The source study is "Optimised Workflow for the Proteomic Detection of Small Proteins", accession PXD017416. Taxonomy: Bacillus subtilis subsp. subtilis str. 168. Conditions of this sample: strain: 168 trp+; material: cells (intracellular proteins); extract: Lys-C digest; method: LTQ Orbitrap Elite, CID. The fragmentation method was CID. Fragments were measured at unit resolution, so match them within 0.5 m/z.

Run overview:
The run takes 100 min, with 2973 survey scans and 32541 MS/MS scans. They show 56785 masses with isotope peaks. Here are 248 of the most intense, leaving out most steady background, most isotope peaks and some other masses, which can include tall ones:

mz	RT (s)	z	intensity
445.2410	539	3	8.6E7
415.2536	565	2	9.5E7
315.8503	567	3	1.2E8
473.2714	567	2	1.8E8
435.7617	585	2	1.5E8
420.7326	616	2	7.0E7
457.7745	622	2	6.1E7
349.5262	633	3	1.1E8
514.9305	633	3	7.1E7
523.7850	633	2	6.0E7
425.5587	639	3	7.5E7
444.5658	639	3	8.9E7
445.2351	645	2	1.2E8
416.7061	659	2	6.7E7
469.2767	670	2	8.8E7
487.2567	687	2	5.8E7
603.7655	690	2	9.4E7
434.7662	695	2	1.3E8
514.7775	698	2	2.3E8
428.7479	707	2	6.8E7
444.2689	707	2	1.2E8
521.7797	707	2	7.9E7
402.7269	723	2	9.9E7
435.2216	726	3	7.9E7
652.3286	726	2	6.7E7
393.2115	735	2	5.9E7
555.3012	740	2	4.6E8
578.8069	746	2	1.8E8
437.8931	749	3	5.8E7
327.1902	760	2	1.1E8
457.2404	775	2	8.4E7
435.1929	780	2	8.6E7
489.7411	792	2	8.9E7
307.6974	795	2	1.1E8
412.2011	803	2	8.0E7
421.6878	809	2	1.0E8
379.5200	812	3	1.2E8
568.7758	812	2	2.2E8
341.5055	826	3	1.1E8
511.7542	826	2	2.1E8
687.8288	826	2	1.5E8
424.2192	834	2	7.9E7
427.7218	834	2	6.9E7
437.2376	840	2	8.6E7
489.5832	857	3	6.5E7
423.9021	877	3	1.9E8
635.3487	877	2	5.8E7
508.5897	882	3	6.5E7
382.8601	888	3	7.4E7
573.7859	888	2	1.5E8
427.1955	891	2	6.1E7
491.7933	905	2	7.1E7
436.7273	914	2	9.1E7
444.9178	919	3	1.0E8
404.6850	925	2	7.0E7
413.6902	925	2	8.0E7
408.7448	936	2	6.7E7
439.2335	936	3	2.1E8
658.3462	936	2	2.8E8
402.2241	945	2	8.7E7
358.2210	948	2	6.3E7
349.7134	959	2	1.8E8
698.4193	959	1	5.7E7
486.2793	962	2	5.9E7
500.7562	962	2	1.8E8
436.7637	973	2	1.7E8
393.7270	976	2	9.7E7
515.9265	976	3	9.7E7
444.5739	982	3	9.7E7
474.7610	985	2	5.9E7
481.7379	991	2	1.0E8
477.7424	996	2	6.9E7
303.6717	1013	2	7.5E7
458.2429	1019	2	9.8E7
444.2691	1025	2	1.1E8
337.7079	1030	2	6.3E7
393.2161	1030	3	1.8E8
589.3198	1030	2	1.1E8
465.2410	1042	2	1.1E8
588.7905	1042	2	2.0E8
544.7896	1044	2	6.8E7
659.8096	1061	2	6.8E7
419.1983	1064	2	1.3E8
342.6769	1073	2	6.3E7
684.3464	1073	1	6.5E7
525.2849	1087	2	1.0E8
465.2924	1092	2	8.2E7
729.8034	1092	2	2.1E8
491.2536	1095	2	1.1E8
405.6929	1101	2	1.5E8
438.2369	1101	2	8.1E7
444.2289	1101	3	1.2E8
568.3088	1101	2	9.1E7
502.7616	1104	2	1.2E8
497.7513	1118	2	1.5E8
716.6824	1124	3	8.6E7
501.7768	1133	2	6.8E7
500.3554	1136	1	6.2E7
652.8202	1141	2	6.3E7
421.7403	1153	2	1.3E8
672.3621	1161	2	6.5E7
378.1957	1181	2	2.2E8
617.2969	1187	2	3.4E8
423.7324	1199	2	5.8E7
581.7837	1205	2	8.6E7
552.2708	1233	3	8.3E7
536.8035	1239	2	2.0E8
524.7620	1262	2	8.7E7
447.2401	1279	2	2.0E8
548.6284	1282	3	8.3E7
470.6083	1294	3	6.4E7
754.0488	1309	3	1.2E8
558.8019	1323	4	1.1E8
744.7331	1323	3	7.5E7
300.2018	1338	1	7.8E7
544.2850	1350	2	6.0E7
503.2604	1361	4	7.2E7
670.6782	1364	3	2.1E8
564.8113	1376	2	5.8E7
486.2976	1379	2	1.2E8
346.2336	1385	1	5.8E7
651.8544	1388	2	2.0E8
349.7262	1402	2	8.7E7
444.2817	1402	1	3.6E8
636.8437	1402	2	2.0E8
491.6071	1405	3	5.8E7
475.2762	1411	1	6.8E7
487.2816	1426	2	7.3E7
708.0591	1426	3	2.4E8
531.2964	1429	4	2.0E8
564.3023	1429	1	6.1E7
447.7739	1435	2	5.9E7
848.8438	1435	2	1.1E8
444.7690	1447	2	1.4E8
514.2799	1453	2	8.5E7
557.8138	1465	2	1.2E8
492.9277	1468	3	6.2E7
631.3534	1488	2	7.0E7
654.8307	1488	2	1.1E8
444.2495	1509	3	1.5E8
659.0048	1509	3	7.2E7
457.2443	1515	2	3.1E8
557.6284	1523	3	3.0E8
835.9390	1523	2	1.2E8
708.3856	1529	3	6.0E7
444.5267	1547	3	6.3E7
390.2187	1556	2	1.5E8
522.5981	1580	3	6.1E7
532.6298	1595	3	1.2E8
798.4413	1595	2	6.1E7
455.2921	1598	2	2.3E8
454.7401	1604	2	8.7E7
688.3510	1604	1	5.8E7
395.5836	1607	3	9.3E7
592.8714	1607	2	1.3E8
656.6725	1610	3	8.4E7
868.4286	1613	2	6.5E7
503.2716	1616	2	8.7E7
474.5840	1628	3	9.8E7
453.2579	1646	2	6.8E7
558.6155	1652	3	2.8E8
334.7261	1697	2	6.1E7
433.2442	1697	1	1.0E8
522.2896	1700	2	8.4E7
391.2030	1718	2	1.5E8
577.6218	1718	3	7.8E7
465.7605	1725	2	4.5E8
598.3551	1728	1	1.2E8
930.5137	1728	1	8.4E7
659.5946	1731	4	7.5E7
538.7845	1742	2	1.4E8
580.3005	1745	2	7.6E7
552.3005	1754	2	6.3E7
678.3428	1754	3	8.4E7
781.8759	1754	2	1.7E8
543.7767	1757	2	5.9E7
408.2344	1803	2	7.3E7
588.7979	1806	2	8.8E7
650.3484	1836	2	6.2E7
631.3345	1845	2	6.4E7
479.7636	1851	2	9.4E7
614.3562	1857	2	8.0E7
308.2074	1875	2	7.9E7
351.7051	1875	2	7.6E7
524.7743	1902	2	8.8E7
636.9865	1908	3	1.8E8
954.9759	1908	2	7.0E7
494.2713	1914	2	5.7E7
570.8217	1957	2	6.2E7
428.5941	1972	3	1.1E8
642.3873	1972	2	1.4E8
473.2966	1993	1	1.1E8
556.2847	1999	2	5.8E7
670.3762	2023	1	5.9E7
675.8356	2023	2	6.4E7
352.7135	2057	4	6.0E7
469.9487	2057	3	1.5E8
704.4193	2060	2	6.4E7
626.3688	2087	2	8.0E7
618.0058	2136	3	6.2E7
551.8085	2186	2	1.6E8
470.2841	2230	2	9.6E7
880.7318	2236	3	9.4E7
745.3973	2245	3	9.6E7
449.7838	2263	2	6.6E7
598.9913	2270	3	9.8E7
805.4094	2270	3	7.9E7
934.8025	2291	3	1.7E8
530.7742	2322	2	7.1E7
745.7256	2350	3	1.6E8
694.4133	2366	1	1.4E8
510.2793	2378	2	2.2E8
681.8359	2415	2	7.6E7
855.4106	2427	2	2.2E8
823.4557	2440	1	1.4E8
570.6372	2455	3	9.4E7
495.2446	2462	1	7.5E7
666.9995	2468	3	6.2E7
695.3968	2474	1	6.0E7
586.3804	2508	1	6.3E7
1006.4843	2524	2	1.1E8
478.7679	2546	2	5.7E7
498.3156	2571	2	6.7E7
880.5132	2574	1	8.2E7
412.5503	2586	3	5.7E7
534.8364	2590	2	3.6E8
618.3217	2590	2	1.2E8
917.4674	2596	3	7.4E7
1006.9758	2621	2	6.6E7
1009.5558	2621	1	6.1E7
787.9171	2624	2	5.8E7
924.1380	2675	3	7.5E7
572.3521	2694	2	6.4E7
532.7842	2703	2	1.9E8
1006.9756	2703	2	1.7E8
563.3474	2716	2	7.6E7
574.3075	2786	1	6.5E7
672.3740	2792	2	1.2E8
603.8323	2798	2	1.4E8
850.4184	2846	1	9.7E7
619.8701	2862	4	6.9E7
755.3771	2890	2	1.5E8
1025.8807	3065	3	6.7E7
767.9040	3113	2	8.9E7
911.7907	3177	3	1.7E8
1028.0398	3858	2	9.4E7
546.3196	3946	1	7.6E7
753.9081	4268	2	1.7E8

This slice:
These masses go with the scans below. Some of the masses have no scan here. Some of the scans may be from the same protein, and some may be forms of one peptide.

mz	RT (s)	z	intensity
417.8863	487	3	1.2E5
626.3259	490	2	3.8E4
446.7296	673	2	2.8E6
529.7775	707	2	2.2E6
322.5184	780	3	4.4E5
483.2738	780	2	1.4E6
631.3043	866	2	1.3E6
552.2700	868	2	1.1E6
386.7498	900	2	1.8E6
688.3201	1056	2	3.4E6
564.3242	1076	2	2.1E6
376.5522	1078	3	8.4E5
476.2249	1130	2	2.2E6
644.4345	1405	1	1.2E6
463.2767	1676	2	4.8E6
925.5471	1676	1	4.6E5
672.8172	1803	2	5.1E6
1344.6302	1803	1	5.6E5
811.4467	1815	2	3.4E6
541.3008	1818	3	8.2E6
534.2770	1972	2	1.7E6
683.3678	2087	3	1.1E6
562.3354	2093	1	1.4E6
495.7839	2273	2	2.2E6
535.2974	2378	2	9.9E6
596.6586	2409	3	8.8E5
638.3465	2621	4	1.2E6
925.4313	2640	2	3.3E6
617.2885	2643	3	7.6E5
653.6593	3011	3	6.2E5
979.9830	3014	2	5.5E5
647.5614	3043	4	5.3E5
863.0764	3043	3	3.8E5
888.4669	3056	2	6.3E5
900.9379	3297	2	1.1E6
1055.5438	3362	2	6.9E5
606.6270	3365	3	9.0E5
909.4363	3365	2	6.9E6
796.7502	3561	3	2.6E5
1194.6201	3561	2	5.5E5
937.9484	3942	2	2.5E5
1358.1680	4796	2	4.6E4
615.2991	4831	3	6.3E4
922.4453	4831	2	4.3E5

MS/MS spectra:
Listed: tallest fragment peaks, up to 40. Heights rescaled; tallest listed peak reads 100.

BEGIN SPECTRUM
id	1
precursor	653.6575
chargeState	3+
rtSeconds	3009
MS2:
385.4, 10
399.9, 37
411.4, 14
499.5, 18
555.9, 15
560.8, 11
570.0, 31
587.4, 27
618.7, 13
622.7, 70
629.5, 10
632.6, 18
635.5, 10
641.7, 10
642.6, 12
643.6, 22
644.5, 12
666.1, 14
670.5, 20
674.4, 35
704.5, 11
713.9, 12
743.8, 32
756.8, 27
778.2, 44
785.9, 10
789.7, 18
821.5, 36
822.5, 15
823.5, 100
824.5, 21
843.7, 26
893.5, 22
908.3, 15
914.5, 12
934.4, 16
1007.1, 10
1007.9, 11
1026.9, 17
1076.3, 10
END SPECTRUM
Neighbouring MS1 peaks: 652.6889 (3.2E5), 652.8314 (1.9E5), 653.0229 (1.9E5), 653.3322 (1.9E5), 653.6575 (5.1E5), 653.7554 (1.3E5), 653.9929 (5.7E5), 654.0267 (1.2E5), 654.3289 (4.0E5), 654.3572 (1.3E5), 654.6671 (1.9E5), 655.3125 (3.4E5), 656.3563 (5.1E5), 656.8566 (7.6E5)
Assignment: SGEDYFRGLLFGQGEVGK, 0.90
Protein: Sporulation delaying protein C (sdpC, O34344)
Peak annotations: 674.4 (y7), 821.5 (y8), 411.4 (y8++), 934.4 (y9), 704.5 (y13++), 785.9 (y14++), 843.7 (y15++), 908.3 (y16++), 570.0 (b10++), 643.6 (b11++), 560.8 (b10-H2O++), 822.5 (y8 13C)

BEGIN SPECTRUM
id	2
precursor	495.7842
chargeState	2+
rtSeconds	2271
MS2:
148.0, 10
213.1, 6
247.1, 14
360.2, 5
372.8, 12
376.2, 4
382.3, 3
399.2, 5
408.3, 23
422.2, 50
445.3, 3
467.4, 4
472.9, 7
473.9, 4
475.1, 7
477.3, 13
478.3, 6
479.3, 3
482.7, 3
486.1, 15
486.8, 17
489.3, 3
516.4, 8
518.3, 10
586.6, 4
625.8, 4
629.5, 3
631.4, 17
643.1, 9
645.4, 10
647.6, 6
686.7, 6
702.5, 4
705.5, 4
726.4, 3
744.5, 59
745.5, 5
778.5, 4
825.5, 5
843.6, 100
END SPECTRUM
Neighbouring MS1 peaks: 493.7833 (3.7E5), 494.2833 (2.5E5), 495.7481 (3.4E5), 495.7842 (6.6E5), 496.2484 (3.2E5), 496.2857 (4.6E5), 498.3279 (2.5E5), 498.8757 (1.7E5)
Assignment: FRLVEVVE, 0.85; alternatively RFLVEVVE, 0.10
Two adjacent residues could be the other way round.
Protein: Small ribosomal subunit protein uS17 (rpsQ, P12874)
Peak annotations for the leading candidate: 148.0 (y1), 247.1 (y2), 843.6 (y7), 516.4 (b4), 645.4 (b5), 744.5 (b6), 372.8 (b6++), 399.2 (b3-H2O), 726.4 (b6-H2O), 422.2 (y7++ or b7++), 486.8 (precursor-H2O++), 745.5 (b6 13C)

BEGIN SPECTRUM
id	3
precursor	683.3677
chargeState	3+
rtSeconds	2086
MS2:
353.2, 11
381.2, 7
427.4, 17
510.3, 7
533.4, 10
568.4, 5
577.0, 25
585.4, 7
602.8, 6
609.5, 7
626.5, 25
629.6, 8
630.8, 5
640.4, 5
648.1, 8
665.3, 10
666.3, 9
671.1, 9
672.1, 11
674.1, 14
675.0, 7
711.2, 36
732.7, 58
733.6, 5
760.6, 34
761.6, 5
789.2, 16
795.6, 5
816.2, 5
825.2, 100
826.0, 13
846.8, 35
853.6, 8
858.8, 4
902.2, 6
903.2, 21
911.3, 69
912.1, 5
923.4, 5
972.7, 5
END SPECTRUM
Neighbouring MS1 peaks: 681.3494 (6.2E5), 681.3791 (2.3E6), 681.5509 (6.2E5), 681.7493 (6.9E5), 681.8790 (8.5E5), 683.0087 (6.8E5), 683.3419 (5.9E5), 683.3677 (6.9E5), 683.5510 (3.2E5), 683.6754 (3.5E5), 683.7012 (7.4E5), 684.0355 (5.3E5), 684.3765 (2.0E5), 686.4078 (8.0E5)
Assignment: NLEDIVIVSPDHGGVTRAR, 0.99
Protein: Ribose-phosphate pyrophosphokinase (prs, P14193)
Peak annotations: 853.6 (y8), 427.4 (y8++), 533.4 (y10++), 577.0 (y11++), 626.5 (y12++), 732.7 (y14++), 789.2 (y15++), 846.8 (y16++), 911.3 (y17++), 674.1 (y13-H2O++)

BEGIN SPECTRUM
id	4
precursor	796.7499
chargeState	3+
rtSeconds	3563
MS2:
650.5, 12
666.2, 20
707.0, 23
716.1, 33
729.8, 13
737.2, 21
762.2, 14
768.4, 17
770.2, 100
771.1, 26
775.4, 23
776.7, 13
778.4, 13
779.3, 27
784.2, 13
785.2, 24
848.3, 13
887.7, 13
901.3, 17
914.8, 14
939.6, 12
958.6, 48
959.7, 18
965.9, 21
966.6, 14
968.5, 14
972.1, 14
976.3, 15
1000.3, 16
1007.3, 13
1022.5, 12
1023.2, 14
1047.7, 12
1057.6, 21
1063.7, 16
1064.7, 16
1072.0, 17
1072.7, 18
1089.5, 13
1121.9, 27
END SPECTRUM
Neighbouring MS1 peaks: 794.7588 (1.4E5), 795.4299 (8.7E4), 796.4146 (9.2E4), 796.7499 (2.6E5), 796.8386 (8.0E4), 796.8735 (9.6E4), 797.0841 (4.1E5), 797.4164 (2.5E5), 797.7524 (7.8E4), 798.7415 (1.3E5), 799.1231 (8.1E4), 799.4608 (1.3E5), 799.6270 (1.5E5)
Assignment: FDIANESAQLNQVEEELIVVK, 0.90
Protein: ATP synthase subunit delta (atpH, P37811)
Peak annotations: 958.6 (y8), 1057.6 (y9), 650.5 (y11++), 914.8 (y16++), 1007.3 (y18++), 1063.7 (y19++), 848.3 (b8), 1089.5 (b10), 716.1 (b13++), 965.9 (b17++), 1022.5 (b18++), 1072.0 (b19++), 1121.9 (b20++), 707.0 (y12++ or b13-H2O++), 959.7 (y8 13C)

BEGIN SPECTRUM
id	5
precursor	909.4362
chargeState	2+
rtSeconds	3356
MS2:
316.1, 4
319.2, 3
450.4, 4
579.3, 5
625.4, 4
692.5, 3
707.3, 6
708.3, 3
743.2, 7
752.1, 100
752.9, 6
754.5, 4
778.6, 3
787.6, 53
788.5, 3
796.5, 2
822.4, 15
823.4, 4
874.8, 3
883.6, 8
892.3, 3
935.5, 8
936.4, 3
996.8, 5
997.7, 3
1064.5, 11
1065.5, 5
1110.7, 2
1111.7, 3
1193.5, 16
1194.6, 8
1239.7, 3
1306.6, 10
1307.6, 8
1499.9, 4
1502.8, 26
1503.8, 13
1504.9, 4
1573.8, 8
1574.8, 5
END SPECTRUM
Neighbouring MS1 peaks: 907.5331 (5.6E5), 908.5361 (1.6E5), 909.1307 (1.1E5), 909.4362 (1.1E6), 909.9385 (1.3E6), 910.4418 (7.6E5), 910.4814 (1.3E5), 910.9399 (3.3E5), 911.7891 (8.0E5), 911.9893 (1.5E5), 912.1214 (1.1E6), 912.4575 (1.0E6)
Assignment: MIAPVLEELDQEMGDK, 0.99
Protein: Thioredoxin (trxA, P14949)
Peak annotations: 319.2 (y3), 450.4 (y4), 579.3 (y5), 707.3 (y6), 822.4 (y7), 935.5 (y8), 1064.5 (y9), 1193.5 (y10), 1306.6 (y11), 1502.8 (y13), 752.1 (y13++), 1573.8 (y14), 787.6 (y14++), 316.1 (b3), 625.4 (b6), 754.5 (b7), 883.6 (b8), 996.8 (b9), 1111.7 (b10), 1239.7 (b11), 1499.9 (b13), 778.6 (y14-H2O++), 708.3 (y6 13C), 823.4 (y7 13C), 936.4 (y8 13C), 997.7 (b9 13C), 1065.5 (y9 13C), 1194.6 (y10 13C), 1307.6 (y11 13C), 1503.8 (y13 13C), 1574.8 (y14 13C)

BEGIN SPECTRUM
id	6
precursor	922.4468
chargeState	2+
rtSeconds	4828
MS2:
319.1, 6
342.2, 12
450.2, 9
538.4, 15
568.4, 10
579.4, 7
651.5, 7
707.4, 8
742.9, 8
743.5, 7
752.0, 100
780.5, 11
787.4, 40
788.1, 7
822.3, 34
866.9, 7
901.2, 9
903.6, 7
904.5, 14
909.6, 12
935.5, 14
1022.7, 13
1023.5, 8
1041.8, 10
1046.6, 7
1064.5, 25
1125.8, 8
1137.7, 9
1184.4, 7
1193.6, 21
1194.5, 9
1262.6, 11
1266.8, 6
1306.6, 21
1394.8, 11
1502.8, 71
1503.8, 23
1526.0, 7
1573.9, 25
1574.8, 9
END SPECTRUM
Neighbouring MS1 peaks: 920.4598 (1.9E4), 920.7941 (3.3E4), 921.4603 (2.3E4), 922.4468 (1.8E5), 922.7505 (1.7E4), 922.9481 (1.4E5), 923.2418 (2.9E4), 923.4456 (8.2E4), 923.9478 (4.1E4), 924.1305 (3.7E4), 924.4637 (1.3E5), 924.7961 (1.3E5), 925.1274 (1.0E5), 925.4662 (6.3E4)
Against scan 5, the neutral mass is about 26.02 Da heavier. Shared peaks include scan 5's y8, y9, y10, y11, y13, y13++, y14 and y14++. Shifted by that mass: that scan's b3 to 342.2, b6 to 651.5, b7 to 780.5, b8 to 909.6, b9 to 1022.7.
Assignment: (+26.02)-MIAPVLEELDQEMGDK, 0.85; alternatively something unlisted, 0.15
Protein: Thioredoxin (trxA, P14949)
Peak annotations: 319.1 (y3), 450.2 (y4), 579.4 (y5), 707.4 (y6), 822.3 (y7), 935.5 (y8), 1064.5 (y9), 1193.6 (y10), 1306.6 (y11), 1502.8 (y13), 752.0 (y13++), 1573.9 (y14), 787.4 (y14++), 342.2 (b3), 538.4 (b5), 651.5 (b6), 780.5 (b7), 909.6 (b8), 1022.7 (b9), 1137.7 (b10), 1394.8 (b12), 1046.6 (y9-H2O), 1023.5 (b9 13C), 1194.5 (y10 13C), 1503.8 (y13 13C), 1574.8 (y14 13C)

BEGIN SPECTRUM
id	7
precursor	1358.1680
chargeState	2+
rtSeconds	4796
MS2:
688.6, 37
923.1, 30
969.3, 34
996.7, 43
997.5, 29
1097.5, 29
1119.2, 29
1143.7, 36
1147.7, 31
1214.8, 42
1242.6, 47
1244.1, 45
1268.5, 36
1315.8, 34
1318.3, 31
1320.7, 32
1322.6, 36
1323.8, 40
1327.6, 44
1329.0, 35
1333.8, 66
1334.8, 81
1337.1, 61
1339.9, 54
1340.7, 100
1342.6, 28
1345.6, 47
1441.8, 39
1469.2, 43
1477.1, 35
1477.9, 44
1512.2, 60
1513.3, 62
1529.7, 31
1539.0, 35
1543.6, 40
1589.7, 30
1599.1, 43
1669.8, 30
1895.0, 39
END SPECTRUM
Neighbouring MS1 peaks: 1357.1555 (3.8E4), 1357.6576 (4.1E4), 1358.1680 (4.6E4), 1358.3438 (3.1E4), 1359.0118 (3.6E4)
Assignment: no peptide assigned

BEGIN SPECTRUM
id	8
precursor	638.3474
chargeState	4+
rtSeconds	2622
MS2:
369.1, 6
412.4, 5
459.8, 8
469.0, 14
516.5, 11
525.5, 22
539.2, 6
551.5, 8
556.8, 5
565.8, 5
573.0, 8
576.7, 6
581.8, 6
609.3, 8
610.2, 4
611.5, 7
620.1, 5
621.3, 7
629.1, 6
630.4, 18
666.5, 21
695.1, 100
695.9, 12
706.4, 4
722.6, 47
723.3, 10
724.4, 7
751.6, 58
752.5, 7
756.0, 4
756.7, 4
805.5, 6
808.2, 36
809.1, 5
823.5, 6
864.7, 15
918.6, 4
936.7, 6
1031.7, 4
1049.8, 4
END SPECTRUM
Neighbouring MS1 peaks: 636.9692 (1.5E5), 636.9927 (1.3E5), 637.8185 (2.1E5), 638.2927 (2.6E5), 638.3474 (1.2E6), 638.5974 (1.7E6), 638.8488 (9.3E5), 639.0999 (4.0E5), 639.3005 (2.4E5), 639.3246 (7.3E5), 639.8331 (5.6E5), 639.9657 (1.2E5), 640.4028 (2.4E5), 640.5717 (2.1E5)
Assignment: QGVTPGLAVILIGDDPASHSYVRGK, 0.90
Protein: Bifunctional protein FolD (folD, P54382)
Peak annotations: 551.5 (y10++), 666.5 (y12++), 695.1 (y13++), 751.6 (y14++), 808.2 (y15++), 864.7 (y16++), 722.6 (y21+++), 823.5 (b9), 936.7 (b10), 469.0 (b10++), 1049.8 (b11), 525.5 (b11++), 369.1 (b4-NH3), 706.4 (b8-H2O), 805.5 (b9-H2O), 918.6 (b10-H2O), 1031.7 (b11-H2O), 573.0 (b12-H2O++)

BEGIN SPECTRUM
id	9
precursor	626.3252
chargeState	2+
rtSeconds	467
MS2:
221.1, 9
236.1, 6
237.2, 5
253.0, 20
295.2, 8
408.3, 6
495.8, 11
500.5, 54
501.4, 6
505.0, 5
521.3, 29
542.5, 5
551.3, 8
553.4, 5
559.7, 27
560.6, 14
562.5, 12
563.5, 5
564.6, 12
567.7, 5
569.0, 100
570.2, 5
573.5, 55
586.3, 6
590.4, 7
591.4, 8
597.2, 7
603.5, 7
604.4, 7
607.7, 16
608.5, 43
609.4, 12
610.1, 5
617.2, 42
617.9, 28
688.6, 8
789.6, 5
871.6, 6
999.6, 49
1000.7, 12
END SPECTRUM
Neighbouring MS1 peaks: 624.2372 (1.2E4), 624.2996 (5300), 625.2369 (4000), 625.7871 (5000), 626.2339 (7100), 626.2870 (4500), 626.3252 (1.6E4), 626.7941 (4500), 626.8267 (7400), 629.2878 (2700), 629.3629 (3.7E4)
Assignment: DHPLTEQQRK, 0.99
Protein: tRNA (guanine-N(1)-)-methyltransferase (trmD, O31741)
Peak annotations: 559.7 (y4), 688.6 (y5), 789.6 (y6), 999.6 (y8), 500.5 (y8++), 569.0 (y9++), 253.0 (b2), 564.6 (b5), 542.5 (y4-NH3), 617.2 (precursor-H2O++), 1000.7 (y8 13C)

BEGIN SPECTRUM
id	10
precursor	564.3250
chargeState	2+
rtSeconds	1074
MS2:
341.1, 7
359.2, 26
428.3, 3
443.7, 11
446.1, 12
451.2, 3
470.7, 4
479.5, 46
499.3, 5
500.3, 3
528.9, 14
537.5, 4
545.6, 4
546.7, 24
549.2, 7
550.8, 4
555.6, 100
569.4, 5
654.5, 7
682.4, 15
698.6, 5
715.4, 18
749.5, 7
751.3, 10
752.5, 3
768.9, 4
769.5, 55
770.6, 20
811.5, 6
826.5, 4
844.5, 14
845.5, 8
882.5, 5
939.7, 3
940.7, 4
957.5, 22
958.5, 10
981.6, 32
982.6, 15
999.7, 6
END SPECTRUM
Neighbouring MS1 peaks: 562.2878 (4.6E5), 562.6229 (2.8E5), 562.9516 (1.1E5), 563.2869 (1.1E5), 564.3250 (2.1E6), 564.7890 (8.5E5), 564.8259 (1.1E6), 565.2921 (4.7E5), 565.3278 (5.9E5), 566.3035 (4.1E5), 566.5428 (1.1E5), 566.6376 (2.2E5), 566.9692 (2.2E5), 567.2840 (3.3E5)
Assignment: AVIERISPDK, 0.99
Protein: Bifunctional protein FolD (folD, P54382)
Peak annotations: 359.2 (y3), 446.1 (y4), 715.4 (y6), 844.5 (y7), 957.5 (y8), 479.5 (y8++), 528.9 (y9++), 569.4 (b5), 682.4 (b6), 769.5 (b7), 981.6 (b9), 341.1 (y3-H2O), 428.3 (y4-H2O), 826.5 (y7-H2O), 939.7 (y8-H2O), 654.5 (a6), 555.6 (precursor-H2O++), 770.6 (b7 13C), 845.5 (y7 13C), 958.5 (y8 13C), 982.6 (b9 13C)

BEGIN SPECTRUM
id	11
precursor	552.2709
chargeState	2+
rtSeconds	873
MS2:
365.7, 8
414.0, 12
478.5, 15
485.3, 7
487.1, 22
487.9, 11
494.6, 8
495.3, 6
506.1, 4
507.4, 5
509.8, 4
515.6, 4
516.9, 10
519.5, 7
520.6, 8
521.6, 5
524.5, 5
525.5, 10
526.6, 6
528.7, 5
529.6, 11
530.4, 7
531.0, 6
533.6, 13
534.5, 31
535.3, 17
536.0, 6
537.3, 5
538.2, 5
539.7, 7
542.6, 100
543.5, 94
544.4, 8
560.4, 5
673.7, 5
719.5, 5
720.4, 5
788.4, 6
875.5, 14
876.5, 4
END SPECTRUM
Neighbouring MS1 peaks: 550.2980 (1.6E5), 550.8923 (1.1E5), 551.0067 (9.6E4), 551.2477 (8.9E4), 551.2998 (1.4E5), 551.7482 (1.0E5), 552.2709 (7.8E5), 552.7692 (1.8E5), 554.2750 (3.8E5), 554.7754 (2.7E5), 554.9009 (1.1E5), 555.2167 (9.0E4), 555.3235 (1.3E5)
Assignment: NNSDLEAAAAK, 0.98
Protein: Sporulation delaying protein C (sdpC, O34344)
Peak annotations: 560.4 (y6), 788.4 (y8), 875.5 (y9), 414.0 (b4-NH3), 876.5 (y9 13C)

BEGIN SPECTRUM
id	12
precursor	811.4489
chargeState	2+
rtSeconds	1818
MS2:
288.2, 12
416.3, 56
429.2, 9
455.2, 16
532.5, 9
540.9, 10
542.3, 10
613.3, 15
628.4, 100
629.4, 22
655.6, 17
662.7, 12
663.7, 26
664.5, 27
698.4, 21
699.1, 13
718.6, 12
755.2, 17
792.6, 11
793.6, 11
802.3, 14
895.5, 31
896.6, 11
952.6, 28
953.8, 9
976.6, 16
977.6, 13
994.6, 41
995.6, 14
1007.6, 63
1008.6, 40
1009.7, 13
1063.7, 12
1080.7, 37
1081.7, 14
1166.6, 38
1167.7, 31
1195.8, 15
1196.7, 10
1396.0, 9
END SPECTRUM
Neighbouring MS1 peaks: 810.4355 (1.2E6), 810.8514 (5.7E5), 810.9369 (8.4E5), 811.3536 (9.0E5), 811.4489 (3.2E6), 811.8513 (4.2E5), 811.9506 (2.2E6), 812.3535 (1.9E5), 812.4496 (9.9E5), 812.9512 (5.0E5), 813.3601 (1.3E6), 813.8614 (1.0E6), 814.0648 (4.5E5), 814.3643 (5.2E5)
Assignment: IIAEDQGPGIPDIRK, 0.99
Protein: Serine/threonine-protein kinase RsbT (rsbT, P42411)
Peak annotations: 416.3 (y3), 628.4 (y5), 895.5 (y8), 952.6 (y9), 1080.7 (y10), 540.9 (y10++), 1195.8 (y11), 698.4 (y13++), 755.2 (y14++), 542.3 (b5), 994.6 (b10), 976.6 (b10-H2O), 802.3 (precursor-H2O++), 629.4 (y5 13C), 896.6 (y8 13C), 953.8 (y9 13C), 977.6 (b10-H2O 13C), 995.6 (b10 13C), 1081.7 (y10 13C), 1196.7 (y11 13C)

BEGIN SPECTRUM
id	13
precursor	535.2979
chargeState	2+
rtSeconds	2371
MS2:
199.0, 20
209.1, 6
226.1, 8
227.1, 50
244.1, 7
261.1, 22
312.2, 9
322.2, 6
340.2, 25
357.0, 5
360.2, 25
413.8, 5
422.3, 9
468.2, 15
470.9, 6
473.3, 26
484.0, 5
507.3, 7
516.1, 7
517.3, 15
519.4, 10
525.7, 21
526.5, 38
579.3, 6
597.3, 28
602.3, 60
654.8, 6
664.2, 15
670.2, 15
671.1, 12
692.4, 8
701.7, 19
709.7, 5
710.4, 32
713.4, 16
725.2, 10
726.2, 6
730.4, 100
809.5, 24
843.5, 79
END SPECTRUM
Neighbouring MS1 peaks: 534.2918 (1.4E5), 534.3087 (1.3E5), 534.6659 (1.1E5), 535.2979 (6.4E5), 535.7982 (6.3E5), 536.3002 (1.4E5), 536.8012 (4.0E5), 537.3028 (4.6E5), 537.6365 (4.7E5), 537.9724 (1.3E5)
Assignment: (+26.02)-EALQELVNK, 0.80; alternatively something unlisted, 0.20
Protein: Thioredoxin (trxA, P14949), if the peptide is right
Peak annotations: 261.1 (y2), 360.2 (y3), 473.3 (y4), 602.3 (y5), 730.4 (y6), 843.5 (y7), 422.3 (y7++), 227.1 (b2), 340.2 (b3), 468.2 (b4), 597.3 (b5), 710.4 (b6), 809.5 (b7), 244.1 (y2-NH3), 713.4 (y6-NH3), 209.1 (b2-H2O), 322.2 (b3-H2O), 579.3 (b5-H2O), 692.4 (b6-H2O), 199.0 (a2), 312.2 (a3), 526.5 (precursor-H2O++)

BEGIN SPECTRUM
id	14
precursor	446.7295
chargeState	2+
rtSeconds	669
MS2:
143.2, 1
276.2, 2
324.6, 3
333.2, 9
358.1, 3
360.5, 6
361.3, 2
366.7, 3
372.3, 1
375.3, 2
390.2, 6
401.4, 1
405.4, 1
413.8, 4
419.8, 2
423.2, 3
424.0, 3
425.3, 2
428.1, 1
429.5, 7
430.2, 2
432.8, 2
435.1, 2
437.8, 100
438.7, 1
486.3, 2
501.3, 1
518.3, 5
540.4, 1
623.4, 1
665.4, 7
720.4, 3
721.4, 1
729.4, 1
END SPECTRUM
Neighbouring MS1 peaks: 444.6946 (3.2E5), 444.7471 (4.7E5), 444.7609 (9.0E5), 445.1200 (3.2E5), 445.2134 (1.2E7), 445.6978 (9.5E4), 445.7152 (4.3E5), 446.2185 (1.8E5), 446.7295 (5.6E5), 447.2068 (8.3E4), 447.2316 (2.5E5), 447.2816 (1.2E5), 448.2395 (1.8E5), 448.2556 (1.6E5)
Assignment: QVFQNEK, 0.95
Protein: ATP synthase subunit delta (atpH, P37811)
Peak annotations: 276.2 (y2), 390.2 (y3), 518.3 (y4), 665.4 (y5), 333.2 (y5++), 358.1 (b3-NH3), 486.3 (b4-NH3), 437.8 (precursor-H2O++)

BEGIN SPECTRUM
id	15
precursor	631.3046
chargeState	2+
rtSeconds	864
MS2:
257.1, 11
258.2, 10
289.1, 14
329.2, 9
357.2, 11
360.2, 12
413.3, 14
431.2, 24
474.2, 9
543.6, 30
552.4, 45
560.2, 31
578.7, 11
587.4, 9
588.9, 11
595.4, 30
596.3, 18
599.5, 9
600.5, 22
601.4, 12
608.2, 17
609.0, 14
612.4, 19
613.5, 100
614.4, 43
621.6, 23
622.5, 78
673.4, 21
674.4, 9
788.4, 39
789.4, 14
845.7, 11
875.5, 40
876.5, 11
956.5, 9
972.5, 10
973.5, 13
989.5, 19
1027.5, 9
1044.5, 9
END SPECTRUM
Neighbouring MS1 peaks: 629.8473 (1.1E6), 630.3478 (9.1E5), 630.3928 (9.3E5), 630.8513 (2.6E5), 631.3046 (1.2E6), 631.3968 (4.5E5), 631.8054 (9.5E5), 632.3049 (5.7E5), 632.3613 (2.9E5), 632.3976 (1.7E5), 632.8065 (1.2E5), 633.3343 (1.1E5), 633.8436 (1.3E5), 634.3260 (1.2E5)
Against scan 11, this peptide measures about 158.07 Da heavier. Recurring here: that scan's y6, y8 and y9.
Assignment: ASNNSDLEAAAAK, 0.99
Protein: Sporulation delaying protein C (sdpC, O34344)
Peak annotations: 289.1 (y3), 360.2 (y4), 431.2 (y5), 560.2 (y6), 673.4 (y7), 788.4 (y8), 875.5 (y9), 989.5 (y10), 552.4 (y11++), 474.2 (b5), 973.5 (b10), 1044.5 (b11), 413.3 (y5-H2O), 972.5 (y10-NH3), 956.5 (b10-NH3), 1027.5 (b11-NH3), 622.5 (precursor-H2O++), 674.4 (y7 13C), 789.4 (y8 13C), 876.5 (y9 13C)

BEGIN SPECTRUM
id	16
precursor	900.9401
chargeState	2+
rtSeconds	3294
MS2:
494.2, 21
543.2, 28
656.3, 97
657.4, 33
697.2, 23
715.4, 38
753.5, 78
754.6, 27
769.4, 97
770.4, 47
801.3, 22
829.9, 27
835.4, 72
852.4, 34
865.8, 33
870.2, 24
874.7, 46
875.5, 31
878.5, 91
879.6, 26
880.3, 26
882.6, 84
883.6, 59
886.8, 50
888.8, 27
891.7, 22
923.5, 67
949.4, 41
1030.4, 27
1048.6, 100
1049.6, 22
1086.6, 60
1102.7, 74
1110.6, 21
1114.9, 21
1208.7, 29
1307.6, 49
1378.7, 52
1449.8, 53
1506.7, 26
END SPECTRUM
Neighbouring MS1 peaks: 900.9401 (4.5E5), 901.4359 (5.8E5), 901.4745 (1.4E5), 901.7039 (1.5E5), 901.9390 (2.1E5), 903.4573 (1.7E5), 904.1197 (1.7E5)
Assignment: VTPSC(+57.02)GLYAVC(+57.02)VAAGYL, 0.99
Protein: Sporulation delaying protein C (sdpC, O34344)
Peak annotations: 494.2 (y5), 753.5 (y7), 852.4 (y8), 923.5 (y9), 1086.6 (y10), 715.4 (b7), 878.5 (b8), 949.4 (b9), 1048.6 (b10), 1208.7 (b11), 1307.6 (b12), 1378.7 (b13), 1449.8 (b14), 1506.7 (b15), 754.6 (y7 13C), 879.6 (b8 13C), 1049.6 (b10 13C)

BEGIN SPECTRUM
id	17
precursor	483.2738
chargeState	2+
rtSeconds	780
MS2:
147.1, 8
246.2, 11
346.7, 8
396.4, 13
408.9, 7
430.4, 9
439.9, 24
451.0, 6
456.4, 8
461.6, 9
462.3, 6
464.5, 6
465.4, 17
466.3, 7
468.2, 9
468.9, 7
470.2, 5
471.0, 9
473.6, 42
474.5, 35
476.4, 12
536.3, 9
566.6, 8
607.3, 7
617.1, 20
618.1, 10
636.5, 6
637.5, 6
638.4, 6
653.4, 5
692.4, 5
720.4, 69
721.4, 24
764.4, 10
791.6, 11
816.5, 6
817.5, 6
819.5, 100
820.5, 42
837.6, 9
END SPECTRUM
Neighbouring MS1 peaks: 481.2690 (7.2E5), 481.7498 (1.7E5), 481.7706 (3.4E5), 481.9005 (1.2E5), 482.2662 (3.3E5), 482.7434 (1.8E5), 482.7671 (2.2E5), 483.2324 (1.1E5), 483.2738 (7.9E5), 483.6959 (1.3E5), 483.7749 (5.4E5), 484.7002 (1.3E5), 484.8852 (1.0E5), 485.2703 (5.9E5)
Assignment: SYREALVK, 0.95
Protein: Histidine--tRNA ligase (hisS, O32039)
Peak annotations: 147.1 (y1), 246.2 (y2), 430.4 (y4), 439.9 (y7++), 536.3 (b4), 607.3 (b5), 720.4 (b6), 819.5 (b7), 692.4 (a6), 721.4 (b6 13C), 820.5 (b7 13C)

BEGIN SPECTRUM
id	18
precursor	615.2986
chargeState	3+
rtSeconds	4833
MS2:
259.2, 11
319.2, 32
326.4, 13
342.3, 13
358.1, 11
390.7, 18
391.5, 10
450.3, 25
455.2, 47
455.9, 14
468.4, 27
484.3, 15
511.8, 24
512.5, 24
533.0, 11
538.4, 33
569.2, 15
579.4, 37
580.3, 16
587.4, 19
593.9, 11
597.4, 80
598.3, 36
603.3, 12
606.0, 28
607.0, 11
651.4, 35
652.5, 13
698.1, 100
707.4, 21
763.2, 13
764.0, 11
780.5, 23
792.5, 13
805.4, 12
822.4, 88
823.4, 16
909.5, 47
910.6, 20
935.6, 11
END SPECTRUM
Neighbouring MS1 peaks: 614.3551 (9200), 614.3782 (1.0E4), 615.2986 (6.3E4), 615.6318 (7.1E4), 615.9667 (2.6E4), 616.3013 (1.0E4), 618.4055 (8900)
The same neutral mass as scan 6, in a different charge state and at about the same time. The peaks in common include that scan's b7, b8, y3, y4, y5, y6, y7 and y8.
Assignment: (+26.02)-MIAPVLEELDQEMGDK, 0.80; alternatively something unlisted, 0.20
Protein: Thioredoxin (trxA, P14949), if the peptide is right
Peak annotations: 319.2 (y3), 450.3 (y4), 579.4 (y5), 707.4 (y6), 822.4 (y7), 935.6 (y8), 468.4 (y8++), 533.0 (y9++), 597.4 (y10++), 342.3 (b3), 538.4 (b5), 651.4 (b6), 780.5 (b7), 909.5 (b8), 455.2 (b8++), 511.8 (b9++), 569.2 (b10++), 698.1 (b12++), 580.3 (y5 13C), 652.5 (b6 13C), 823.4 (y7 13C), 910.6 (b8 13C)

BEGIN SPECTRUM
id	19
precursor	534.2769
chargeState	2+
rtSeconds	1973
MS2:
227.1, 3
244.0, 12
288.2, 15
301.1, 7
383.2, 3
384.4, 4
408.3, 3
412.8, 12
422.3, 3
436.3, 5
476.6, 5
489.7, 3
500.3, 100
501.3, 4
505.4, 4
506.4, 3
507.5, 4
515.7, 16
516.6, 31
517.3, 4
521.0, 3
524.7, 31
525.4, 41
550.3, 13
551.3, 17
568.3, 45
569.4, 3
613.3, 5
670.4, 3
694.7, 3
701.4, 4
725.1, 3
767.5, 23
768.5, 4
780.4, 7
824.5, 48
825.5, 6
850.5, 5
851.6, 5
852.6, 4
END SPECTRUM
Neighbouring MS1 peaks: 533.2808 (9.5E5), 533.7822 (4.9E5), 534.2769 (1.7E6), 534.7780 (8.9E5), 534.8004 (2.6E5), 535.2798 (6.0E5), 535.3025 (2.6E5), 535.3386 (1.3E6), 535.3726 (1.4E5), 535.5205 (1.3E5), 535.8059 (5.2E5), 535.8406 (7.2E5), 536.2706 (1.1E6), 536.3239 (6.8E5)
Assignment: DQGPGIPDIR, 0.99
Protein: Serine/threonine-protein kinase RsbT (rsbT, P42411)
Peak annotations: 288.2 (y2), 500.3 (y4), 613.3 (y5), 670.4 (y6), 767.5 (y7), 384.4 (y7++), 824.5 (y8), 412.8 (y8++), 244.0 (b2), 301.1 (b3), 568.3 (b6), 780.4 (b8), 227.1 (b2-NH3), 550.3 (b6-H2O), 551.3 (b6-NH3), 525.4 (precursor-H2O++), 501.3 (y4 13C), 569.4 (b6 13C), 768.5 (y7 13C), 825.5 (y8 13C)

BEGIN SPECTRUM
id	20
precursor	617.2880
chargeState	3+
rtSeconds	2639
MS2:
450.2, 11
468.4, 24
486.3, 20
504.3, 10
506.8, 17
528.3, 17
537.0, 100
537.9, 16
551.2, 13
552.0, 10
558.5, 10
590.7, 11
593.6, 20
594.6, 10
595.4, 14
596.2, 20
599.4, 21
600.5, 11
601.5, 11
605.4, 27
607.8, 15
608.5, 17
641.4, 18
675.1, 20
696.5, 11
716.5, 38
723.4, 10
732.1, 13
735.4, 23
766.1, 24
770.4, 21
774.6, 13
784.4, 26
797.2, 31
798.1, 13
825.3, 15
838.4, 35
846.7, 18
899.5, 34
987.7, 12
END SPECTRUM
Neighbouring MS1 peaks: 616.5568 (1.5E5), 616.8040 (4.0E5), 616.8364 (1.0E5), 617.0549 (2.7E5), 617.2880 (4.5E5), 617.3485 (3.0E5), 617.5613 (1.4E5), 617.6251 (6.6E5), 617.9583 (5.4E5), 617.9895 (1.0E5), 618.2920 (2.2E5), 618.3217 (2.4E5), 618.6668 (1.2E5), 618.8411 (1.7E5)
Assignment: M(+15.99)IAPVLEELDQEM(+15.99)GDK, 0.90
Protein: Thioredoxin (trxA, P14949)
Peak annotations: 595.4 (y5), 723.4 (y6), 838.4 (y7), 605.4 (y10++), 528.3 (b5), 641.4 (b6), 770.4 (b7), 899.5 (b8), 450.2 (b8++), 506.8 (b9++)

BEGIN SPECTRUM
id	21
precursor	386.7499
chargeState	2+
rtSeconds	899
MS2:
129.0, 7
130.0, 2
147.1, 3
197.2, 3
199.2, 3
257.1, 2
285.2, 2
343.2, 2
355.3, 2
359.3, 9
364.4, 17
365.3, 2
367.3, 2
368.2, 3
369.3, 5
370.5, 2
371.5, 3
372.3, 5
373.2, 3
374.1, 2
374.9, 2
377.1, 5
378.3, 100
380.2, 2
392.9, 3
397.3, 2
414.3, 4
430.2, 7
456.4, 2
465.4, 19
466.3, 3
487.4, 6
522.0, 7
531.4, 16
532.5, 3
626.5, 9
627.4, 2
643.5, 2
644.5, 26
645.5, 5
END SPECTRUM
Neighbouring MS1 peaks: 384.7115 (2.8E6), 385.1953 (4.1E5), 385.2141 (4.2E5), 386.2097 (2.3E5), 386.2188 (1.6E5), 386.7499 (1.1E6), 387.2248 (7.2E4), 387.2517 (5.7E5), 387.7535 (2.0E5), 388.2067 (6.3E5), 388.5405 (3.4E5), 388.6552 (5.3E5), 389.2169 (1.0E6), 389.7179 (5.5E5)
Assignment: KIGDIVK, 0.95
Protein: Small ribosomal subunit protein uS17 (rpsQ, P12874)
Peak annotations: 147.1 (y1), 359.3 (y3), 531.4 (y5), 644.5 (y6), 414.3 (b4), 626.5 (b6), 397.3 (b4-NH3), 532.5 (y5 13C), 645.5 (y6 13C)

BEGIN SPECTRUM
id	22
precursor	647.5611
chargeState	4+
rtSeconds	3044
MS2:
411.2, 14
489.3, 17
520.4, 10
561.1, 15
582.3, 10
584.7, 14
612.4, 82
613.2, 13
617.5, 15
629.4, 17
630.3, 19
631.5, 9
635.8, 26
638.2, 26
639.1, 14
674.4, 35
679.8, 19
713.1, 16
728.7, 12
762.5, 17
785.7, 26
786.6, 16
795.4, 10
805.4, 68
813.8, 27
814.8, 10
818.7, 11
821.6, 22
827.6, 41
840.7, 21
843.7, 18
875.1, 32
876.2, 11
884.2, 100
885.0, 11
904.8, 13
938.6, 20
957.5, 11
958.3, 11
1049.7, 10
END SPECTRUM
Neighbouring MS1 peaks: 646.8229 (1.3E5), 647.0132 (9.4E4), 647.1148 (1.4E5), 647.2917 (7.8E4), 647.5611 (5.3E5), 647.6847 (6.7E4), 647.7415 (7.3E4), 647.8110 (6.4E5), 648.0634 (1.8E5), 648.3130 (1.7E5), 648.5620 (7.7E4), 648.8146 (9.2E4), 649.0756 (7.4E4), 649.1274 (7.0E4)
Relative to scan 1, this peptide measures about 628.26 Da heavier. Recurring here: that scan's y7, y8 and y15++. Moved by the same mass, divided by the ion's charge: that scan's b10++ to 884.2 (b15++ here), b11++ to 957.5 (b16++ here).
Assignment: ENHTFSGEDYFRGLLFGQGEVGK, 0.99
Protein: Sporulation delaying protein C (sdpC, O34344)
Peak annotations: 489.3 (y5), 617.5 (y6), 674.4 (y7), 821.6 (y8), 843.7 (y15++), 629.4 (b5), 827.6 (b14++), 884.2 (b15++), 957.5 (b16++), 612.4 (b5-NH3), 818.7 (b14-H2O++), 875.1 (b15-H2O++), 613.2 (b5-NH3 13C)

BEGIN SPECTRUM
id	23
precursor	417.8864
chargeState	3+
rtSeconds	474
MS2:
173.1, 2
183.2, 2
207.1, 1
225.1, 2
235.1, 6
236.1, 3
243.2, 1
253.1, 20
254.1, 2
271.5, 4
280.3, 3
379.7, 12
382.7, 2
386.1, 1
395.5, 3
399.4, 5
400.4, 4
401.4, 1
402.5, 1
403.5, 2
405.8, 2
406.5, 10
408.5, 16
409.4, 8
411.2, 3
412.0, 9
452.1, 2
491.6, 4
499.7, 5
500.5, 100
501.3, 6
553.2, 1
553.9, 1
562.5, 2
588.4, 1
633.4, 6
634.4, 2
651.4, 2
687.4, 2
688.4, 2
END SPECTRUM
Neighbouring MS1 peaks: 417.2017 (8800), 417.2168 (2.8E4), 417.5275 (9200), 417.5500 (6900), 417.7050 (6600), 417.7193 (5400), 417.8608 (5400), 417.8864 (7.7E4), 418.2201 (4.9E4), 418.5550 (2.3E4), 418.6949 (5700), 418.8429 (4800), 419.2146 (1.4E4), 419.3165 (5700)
Assignment: DHPLTEQQRK, 0.99
Protein: tRNA (guanine-N(1)-)-methyltransferase (trmD, O31741)
Peak annotations: 280.3 (y4++), 395.5 (y6++), 500.5 (y8++), 379.7 (y9+++), 253.1 (b2), 411.2 (b7++), 235.1 (b2-H2O), 225.1 (a2), 412.0 (precursor-H2O+++)

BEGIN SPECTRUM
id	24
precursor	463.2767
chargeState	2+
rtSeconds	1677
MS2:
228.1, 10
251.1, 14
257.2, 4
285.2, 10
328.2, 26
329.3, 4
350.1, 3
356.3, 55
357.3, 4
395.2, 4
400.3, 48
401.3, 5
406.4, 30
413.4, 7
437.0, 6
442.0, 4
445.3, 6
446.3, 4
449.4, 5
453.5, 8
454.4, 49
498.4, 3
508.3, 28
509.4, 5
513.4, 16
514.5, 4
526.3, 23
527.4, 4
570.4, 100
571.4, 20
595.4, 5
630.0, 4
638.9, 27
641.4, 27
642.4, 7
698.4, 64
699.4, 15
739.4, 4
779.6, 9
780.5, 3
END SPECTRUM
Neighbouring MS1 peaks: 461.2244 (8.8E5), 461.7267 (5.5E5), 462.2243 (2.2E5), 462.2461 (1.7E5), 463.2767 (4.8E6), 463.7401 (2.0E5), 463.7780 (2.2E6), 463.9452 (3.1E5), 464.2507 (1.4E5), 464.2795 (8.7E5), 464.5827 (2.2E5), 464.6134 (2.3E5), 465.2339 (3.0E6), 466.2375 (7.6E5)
Assignment: GGLGAGLPGVK, 0.99
Protein: Serine/threonine-protein kinase RsbT (rsbT, P42411)
Peak annotations: 400.3 (y4), 513.4 (y5), 570.4 (y6), 641.4 (y7), 698.4 (y8), 406.4 (y9++), 228.1 (b3), 285.2 (b4), 356.3 (b5), 413.4 (b6), 526.3 (b7), 779.6 (b10), 395.2 (b6-H2O), 508.3 (b7-H2O), 328.2 (a5), 498.4 (a7), 595.4 (a8), 454.4 (precursor-H2O++), 357.3 (b5 13C), 401.3 (y4 13C), 509.4 (b7-H2O 13C), 514.5 (y5 13C), 527.4 (b7 13C), 571.4 (y6 13C), 642.4 (y7 13C), 699.4 (y8 13C), 780.5 (b10 13C)

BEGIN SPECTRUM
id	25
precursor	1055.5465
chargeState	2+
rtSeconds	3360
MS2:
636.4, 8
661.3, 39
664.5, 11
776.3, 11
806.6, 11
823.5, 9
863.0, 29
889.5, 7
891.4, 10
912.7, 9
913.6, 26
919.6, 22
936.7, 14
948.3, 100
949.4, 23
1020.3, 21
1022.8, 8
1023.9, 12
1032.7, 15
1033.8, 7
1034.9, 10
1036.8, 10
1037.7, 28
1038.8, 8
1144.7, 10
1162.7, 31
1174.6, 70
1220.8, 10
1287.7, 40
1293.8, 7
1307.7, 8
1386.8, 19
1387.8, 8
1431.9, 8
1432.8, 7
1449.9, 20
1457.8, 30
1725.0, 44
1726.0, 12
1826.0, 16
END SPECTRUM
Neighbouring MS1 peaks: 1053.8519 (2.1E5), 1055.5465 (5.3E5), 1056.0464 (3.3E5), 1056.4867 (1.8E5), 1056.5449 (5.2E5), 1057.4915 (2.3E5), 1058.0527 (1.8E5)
Assignment: QGVTPGLAVILIGDDPASHSY, 0.99
Protein: Bifunctional protein FolD (folD, P54382)
Peak annotations: 661.3 (y6), 776.3 (y7), 891.4 (y8), 948.3 (y9), 1174.6 (y11), 1287.7 (y12), 1386.8 (y13), 1457.8 (y14), 1725.0 (y17), 863.0 (y17++), 1826.0 (y18), 913.6 (y18++), 823.5 (b9), 936.7 (b10), 1162.7 (b12), 1449.9 (b15), 636.4 (b7-NH3), 806.6 (b9-NH3), 919.6 (b10-NH3), 1032.7 (b11-NH3), 1144.7 (b12-H2O), 1431.9 (b15-H2O), 949.4 (y9 13C), 1033.8 (b11-NH3 13C), 1387.8 (y13 13C), 1726.0 (y17 13C)

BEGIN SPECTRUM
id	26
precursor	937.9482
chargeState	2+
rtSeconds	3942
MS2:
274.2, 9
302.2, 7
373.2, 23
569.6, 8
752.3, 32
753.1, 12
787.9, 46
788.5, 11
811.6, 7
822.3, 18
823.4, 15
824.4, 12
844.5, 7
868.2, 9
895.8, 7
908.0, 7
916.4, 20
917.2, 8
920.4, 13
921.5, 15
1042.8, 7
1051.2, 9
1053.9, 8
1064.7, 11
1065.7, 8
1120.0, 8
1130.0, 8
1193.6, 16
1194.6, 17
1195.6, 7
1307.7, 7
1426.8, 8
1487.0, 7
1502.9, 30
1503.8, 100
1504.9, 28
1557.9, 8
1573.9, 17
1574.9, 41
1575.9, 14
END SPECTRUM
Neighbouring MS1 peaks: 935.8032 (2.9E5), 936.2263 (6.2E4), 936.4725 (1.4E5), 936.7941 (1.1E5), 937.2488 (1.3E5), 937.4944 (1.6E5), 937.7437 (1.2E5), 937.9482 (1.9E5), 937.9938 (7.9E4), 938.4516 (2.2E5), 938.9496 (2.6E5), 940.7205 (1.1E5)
Assignment: (+57.02)-MIAPVLEELDQEMGDK, 0.25; alternatively M(+57.02)IAPVLEELDQEMGDK, 0.10; alternatively something unlisted, 0.65
These differ only in where the modification sits.
Protein: Thioredoxin (trxA, P14949), if the peptide is right
Peak annotations for the leading candidate: 822.3 (y7), 1064.7 (y9), 1193.6 (y10), 1502.9 (y13), 752.3 (y13++), 1573.9 (y14), 373.2 (b3), 569.6 (b5), 811.6 (b7), 1053.9 (b9), 274.2 (a2), 1065.7 (y9 13C)

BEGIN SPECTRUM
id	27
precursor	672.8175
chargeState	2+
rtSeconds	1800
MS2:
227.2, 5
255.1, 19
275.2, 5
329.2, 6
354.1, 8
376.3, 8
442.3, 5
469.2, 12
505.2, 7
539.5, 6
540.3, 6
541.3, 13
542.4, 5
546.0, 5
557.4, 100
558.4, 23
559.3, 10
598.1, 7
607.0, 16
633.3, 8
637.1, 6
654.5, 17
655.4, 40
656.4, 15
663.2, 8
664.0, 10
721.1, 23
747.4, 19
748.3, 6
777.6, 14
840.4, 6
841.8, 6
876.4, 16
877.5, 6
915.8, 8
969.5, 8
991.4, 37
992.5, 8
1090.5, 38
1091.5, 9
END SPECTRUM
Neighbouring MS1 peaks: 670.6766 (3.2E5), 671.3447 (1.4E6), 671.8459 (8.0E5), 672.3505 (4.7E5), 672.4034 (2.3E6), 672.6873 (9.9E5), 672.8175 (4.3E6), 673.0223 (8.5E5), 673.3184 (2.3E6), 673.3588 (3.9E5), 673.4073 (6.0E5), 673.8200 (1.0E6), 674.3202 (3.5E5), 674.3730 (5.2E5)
Assignment: (+26.02)-IDVDENQETAGK, 0.85; alternatively something unlisted, 0.15
Protein: Thioredoxin (trxA, P14949)
Peak annotations: 275.2 (y3), 376.3 (y4), 505.2 (y5), 633.3 (y6), 747.4 (y7), 876.4 (y8), 991.4 (y9), 1090.5 (y10), 546.0 (y10++), 255.1 (b2), 354.1 (b3), 469.2 (b4), 840.4 (b7), 969.5 (b8), 227.2 (a2), 664.0 (precursor-H2O++), 748.3 (y7 13C), 877.5 (y8 13C), 992.5 (y9 13C), 1091.5 (y10 13C)

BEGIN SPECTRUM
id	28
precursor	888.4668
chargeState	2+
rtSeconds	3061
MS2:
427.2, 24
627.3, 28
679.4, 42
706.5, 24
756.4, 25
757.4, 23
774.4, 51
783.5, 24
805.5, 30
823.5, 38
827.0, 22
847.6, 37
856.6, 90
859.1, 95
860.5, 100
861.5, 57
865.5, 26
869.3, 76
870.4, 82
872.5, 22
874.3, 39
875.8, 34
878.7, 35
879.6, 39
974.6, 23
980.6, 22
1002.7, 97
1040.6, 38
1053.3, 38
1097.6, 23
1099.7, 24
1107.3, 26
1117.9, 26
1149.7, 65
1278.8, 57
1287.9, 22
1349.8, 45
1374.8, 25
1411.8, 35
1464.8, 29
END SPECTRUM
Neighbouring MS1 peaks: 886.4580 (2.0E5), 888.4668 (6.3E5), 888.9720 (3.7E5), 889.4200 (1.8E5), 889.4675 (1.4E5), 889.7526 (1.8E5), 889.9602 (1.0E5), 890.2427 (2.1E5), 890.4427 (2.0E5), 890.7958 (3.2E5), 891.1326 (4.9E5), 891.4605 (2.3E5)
Assignment: PLTDAEM(+15.99)LPLSQVFAK, 0.99
Protein: ATP synthase subunit delta (atpH, P37811)
Peak annotations: 679.4 (y6), 1002.7 (y9), 1149.7 (y10), 1278.8 (y11), 1349.8 (y12), 1464.8 (y13), 783.5 (y14++), 427.2 (b4), 627.3 (b6), 774.4 (b7), 1097.6 (b10), 1411.8 (b13), 872.5 (y8-NH3), 756.4 (b7-H2O), 879.6 (precursor-H2O++)

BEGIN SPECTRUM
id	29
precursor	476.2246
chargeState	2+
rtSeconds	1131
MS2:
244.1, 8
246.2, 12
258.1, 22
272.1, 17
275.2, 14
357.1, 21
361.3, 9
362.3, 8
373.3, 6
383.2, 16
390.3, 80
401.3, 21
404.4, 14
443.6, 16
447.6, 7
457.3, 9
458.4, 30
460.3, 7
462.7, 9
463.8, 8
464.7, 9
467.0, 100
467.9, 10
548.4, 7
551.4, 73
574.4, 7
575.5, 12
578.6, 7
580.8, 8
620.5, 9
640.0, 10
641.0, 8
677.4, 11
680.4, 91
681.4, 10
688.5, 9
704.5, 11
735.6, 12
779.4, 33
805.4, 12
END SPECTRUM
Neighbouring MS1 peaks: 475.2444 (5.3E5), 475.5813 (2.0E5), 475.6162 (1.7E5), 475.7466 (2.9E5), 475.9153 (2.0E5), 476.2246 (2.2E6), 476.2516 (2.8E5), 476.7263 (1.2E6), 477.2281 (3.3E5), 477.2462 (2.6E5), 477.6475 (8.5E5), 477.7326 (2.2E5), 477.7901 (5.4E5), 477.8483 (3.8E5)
Assignment: GDVEFEGAK, 0.99
Protein: Bifunctional protein FolD (folD, P54382)
Peak annotations: 275.2 (y3), 404.4 (y4), 551.4 (y5), 680.4 (y6), 779.4 (y7), 390.3 (y7++), 272.1 (b3), 401.3 (b4), 548.4 (b5), 677.4 (b6), 805.4 (b8), 383.2 (b4-H2O), 244.1 (a3), 373.3 (a4), 467.0 (precursor-H2O++), 681.4 (y6 13C)

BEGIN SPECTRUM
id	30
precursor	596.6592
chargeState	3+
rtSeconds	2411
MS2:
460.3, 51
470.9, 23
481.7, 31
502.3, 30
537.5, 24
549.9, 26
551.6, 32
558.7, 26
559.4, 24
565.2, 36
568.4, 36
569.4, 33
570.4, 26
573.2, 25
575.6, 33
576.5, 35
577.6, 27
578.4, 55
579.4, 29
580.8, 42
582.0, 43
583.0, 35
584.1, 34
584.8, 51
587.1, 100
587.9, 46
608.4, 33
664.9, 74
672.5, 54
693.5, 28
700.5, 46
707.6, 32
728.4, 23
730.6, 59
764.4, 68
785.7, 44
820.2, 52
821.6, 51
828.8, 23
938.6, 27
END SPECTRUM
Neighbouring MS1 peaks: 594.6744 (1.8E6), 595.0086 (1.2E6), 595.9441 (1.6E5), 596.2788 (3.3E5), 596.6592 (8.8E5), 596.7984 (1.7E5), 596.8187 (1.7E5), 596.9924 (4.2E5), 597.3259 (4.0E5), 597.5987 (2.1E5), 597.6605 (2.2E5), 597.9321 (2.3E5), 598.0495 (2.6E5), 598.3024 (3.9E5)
Assignment: ARFIAILGEDELAQNK, 0.99
Protein: Histidine--tRNA ligase (hisS, O32039)
Peak annotations: 460.3 (y4), 502.3 (y9++), 558.7 (y10++), 707.6 (y13++), 559.4 (b5), 672.5 (b6), 785.7 (b7), 608.4 (b11++), 664.9 (b12++), 700.5 (b13++), 764.4 (b14++), 821.6 (b15++), 549.9 (y10-H2O++), 573.2 (y5 or y15+++)

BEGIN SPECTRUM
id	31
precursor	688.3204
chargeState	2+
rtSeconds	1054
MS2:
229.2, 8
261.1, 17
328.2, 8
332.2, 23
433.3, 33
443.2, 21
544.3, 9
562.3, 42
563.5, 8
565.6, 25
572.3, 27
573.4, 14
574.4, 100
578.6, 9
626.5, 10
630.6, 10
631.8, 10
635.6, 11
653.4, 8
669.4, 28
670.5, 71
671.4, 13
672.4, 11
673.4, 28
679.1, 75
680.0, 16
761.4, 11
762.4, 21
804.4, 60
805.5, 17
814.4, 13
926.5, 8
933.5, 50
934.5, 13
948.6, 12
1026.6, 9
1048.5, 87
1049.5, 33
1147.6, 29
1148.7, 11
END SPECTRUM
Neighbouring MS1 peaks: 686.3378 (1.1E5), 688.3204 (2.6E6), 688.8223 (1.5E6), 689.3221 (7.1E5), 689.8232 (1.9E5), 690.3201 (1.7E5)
Assignment: none found

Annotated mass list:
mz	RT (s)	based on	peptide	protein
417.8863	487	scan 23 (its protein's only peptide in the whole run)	DHPLTEQQRK	trmD (rests on one peptide)
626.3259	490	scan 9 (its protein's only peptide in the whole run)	DHPLTEQQRK	trmD (rests on one peptide)
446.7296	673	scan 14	QVFQNEK	atpH
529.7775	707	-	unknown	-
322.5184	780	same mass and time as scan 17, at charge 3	SYREALVK	hisS
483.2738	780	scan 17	SYREALVK	hisS
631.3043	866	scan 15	ASNNSDLEAAAAK	sdpC
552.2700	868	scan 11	NNSDLEAAAAK	sdpC
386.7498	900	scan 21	KIGDIVK	rpsQ
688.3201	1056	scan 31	unknown	-
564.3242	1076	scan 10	AVIERISPDK	folD
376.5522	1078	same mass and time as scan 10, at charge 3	AVIERISPDK	folD
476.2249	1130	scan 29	GDVEFEGAK	folD
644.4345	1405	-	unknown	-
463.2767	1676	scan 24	GGLGAGLPGVK	rsbT
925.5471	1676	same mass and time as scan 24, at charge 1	GGLGAGLPGVK	rsbT
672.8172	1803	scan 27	(+26.02)-IDVDENQETAGK	trxA
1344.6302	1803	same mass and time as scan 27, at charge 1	(+26.02)-IDVDENQETAGK	trxA
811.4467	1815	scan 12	IIAEDQGPGIPDIRK	rsbT
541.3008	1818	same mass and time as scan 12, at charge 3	IIAEDQGPGIPDIRK	rsbT
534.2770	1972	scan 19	DQGPGIPDIR	rsbT
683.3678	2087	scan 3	NLEDIVIVSPDHGGVTRAR	prs
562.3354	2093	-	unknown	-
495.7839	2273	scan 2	FRLVEVVE	rpsQ
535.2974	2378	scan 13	(+26.02)-EALQELVNK (uncertain)	trxA, if the peptide is right
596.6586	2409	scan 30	ARFIAILGEDELAQNK	hisS
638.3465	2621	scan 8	QGVTPGLAVILIGDDPASHSYVRGK	folD
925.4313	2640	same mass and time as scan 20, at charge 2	M(+15.99)IAPVLEELDQEM(+15.99)GDK	trxA
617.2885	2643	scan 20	M(+15.99)IAPVLEELDQEM(+15.99)GDK	trxA
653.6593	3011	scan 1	SGEDYFRGLLFGQGEVGK	sdpC
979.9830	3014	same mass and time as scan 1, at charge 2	SGEDYFRGLLFGQGEVGK	sdpC
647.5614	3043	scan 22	ENHTFSGEDYFRGLLFGQGEVGK	sdpC
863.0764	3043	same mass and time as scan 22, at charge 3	ENHTFSGEDYFRGLLFGQGEVGK	sdpC
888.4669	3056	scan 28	PLTDAEM(+15.99)LPLSQVFAK	atpH
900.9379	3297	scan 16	VTPSC(+57.02)GLYAVC(+57.02)VAAGYL	sdpC
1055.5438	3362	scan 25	QGVTPGLAVILIGDDPASHSY	folD
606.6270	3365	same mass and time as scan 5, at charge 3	MIAPVLEELDQEMGDK	trxA
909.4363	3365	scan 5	MIAPVLEELDQEMGDK	trxA
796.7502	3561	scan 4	FDIANESAQLNQVEEELIVVK	atpH
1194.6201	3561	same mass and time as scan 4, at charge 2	FDIANESAQLNQVEEELIVVK	atpH
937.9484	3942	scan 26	(+57.02)-MIAPVLEELDQEMGDK (only a guess)	trxA, if the peptide is right
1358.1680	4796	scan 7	unknown	-
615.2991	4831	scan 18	(+26.02)-MIAPVLEELDQEMGDK (uncertain)	trxA, if the peptide is right
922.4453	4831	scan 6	(+26.02)-MIAPVLEELDQEMGDK	trxA

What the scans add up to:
- Scans 1, 11, 15, 16 and 22: 5 peptides of Sporulation delaying protein C (sdpC, O34344). These scans cover residues 34-56, 137-153 and 184-196 of its 203 residues.
- Scans 2 and 21: 2 peptides of Small ribosomal subunit protein uS17 (rpsQ, P12874). These scans cover residues 56-62 and 75-82 of its 87 residues.
- Scans 4, 14 and 28: 3 peptides of ATP synthase subunit delta (atpH, P37811). These scans cover residues 15-42 and 116-131 of its 181 residues.
- Scans 5, 6, 20 and 27: 2 peptides of Thioredoxin (trxA, P14949). These scans cover residues 34-49 and 55-66 of its 104 residues. Scans 13, 18 and 26 may belong here too.
- Scans 8, 10, 25 and 29: 4 peptides of Bifunctional protein FolD (folD, P54382). These scans cover residues 29-53, 108-117 and 241-249 of its 283 residues.
- Scans 12, 19 and 24: 3 peptides of Serine/threonine-protein kinase RsbT (rsbT, P42411). These scans cover residues 74-88 and 98-108 of its 133 residues.
- Scans 17 and 30: 2 peptides of Histidine--tRNA ligase (hisS, O32039). These scans cover residues 175-182 and 380-395 of its 424 residues.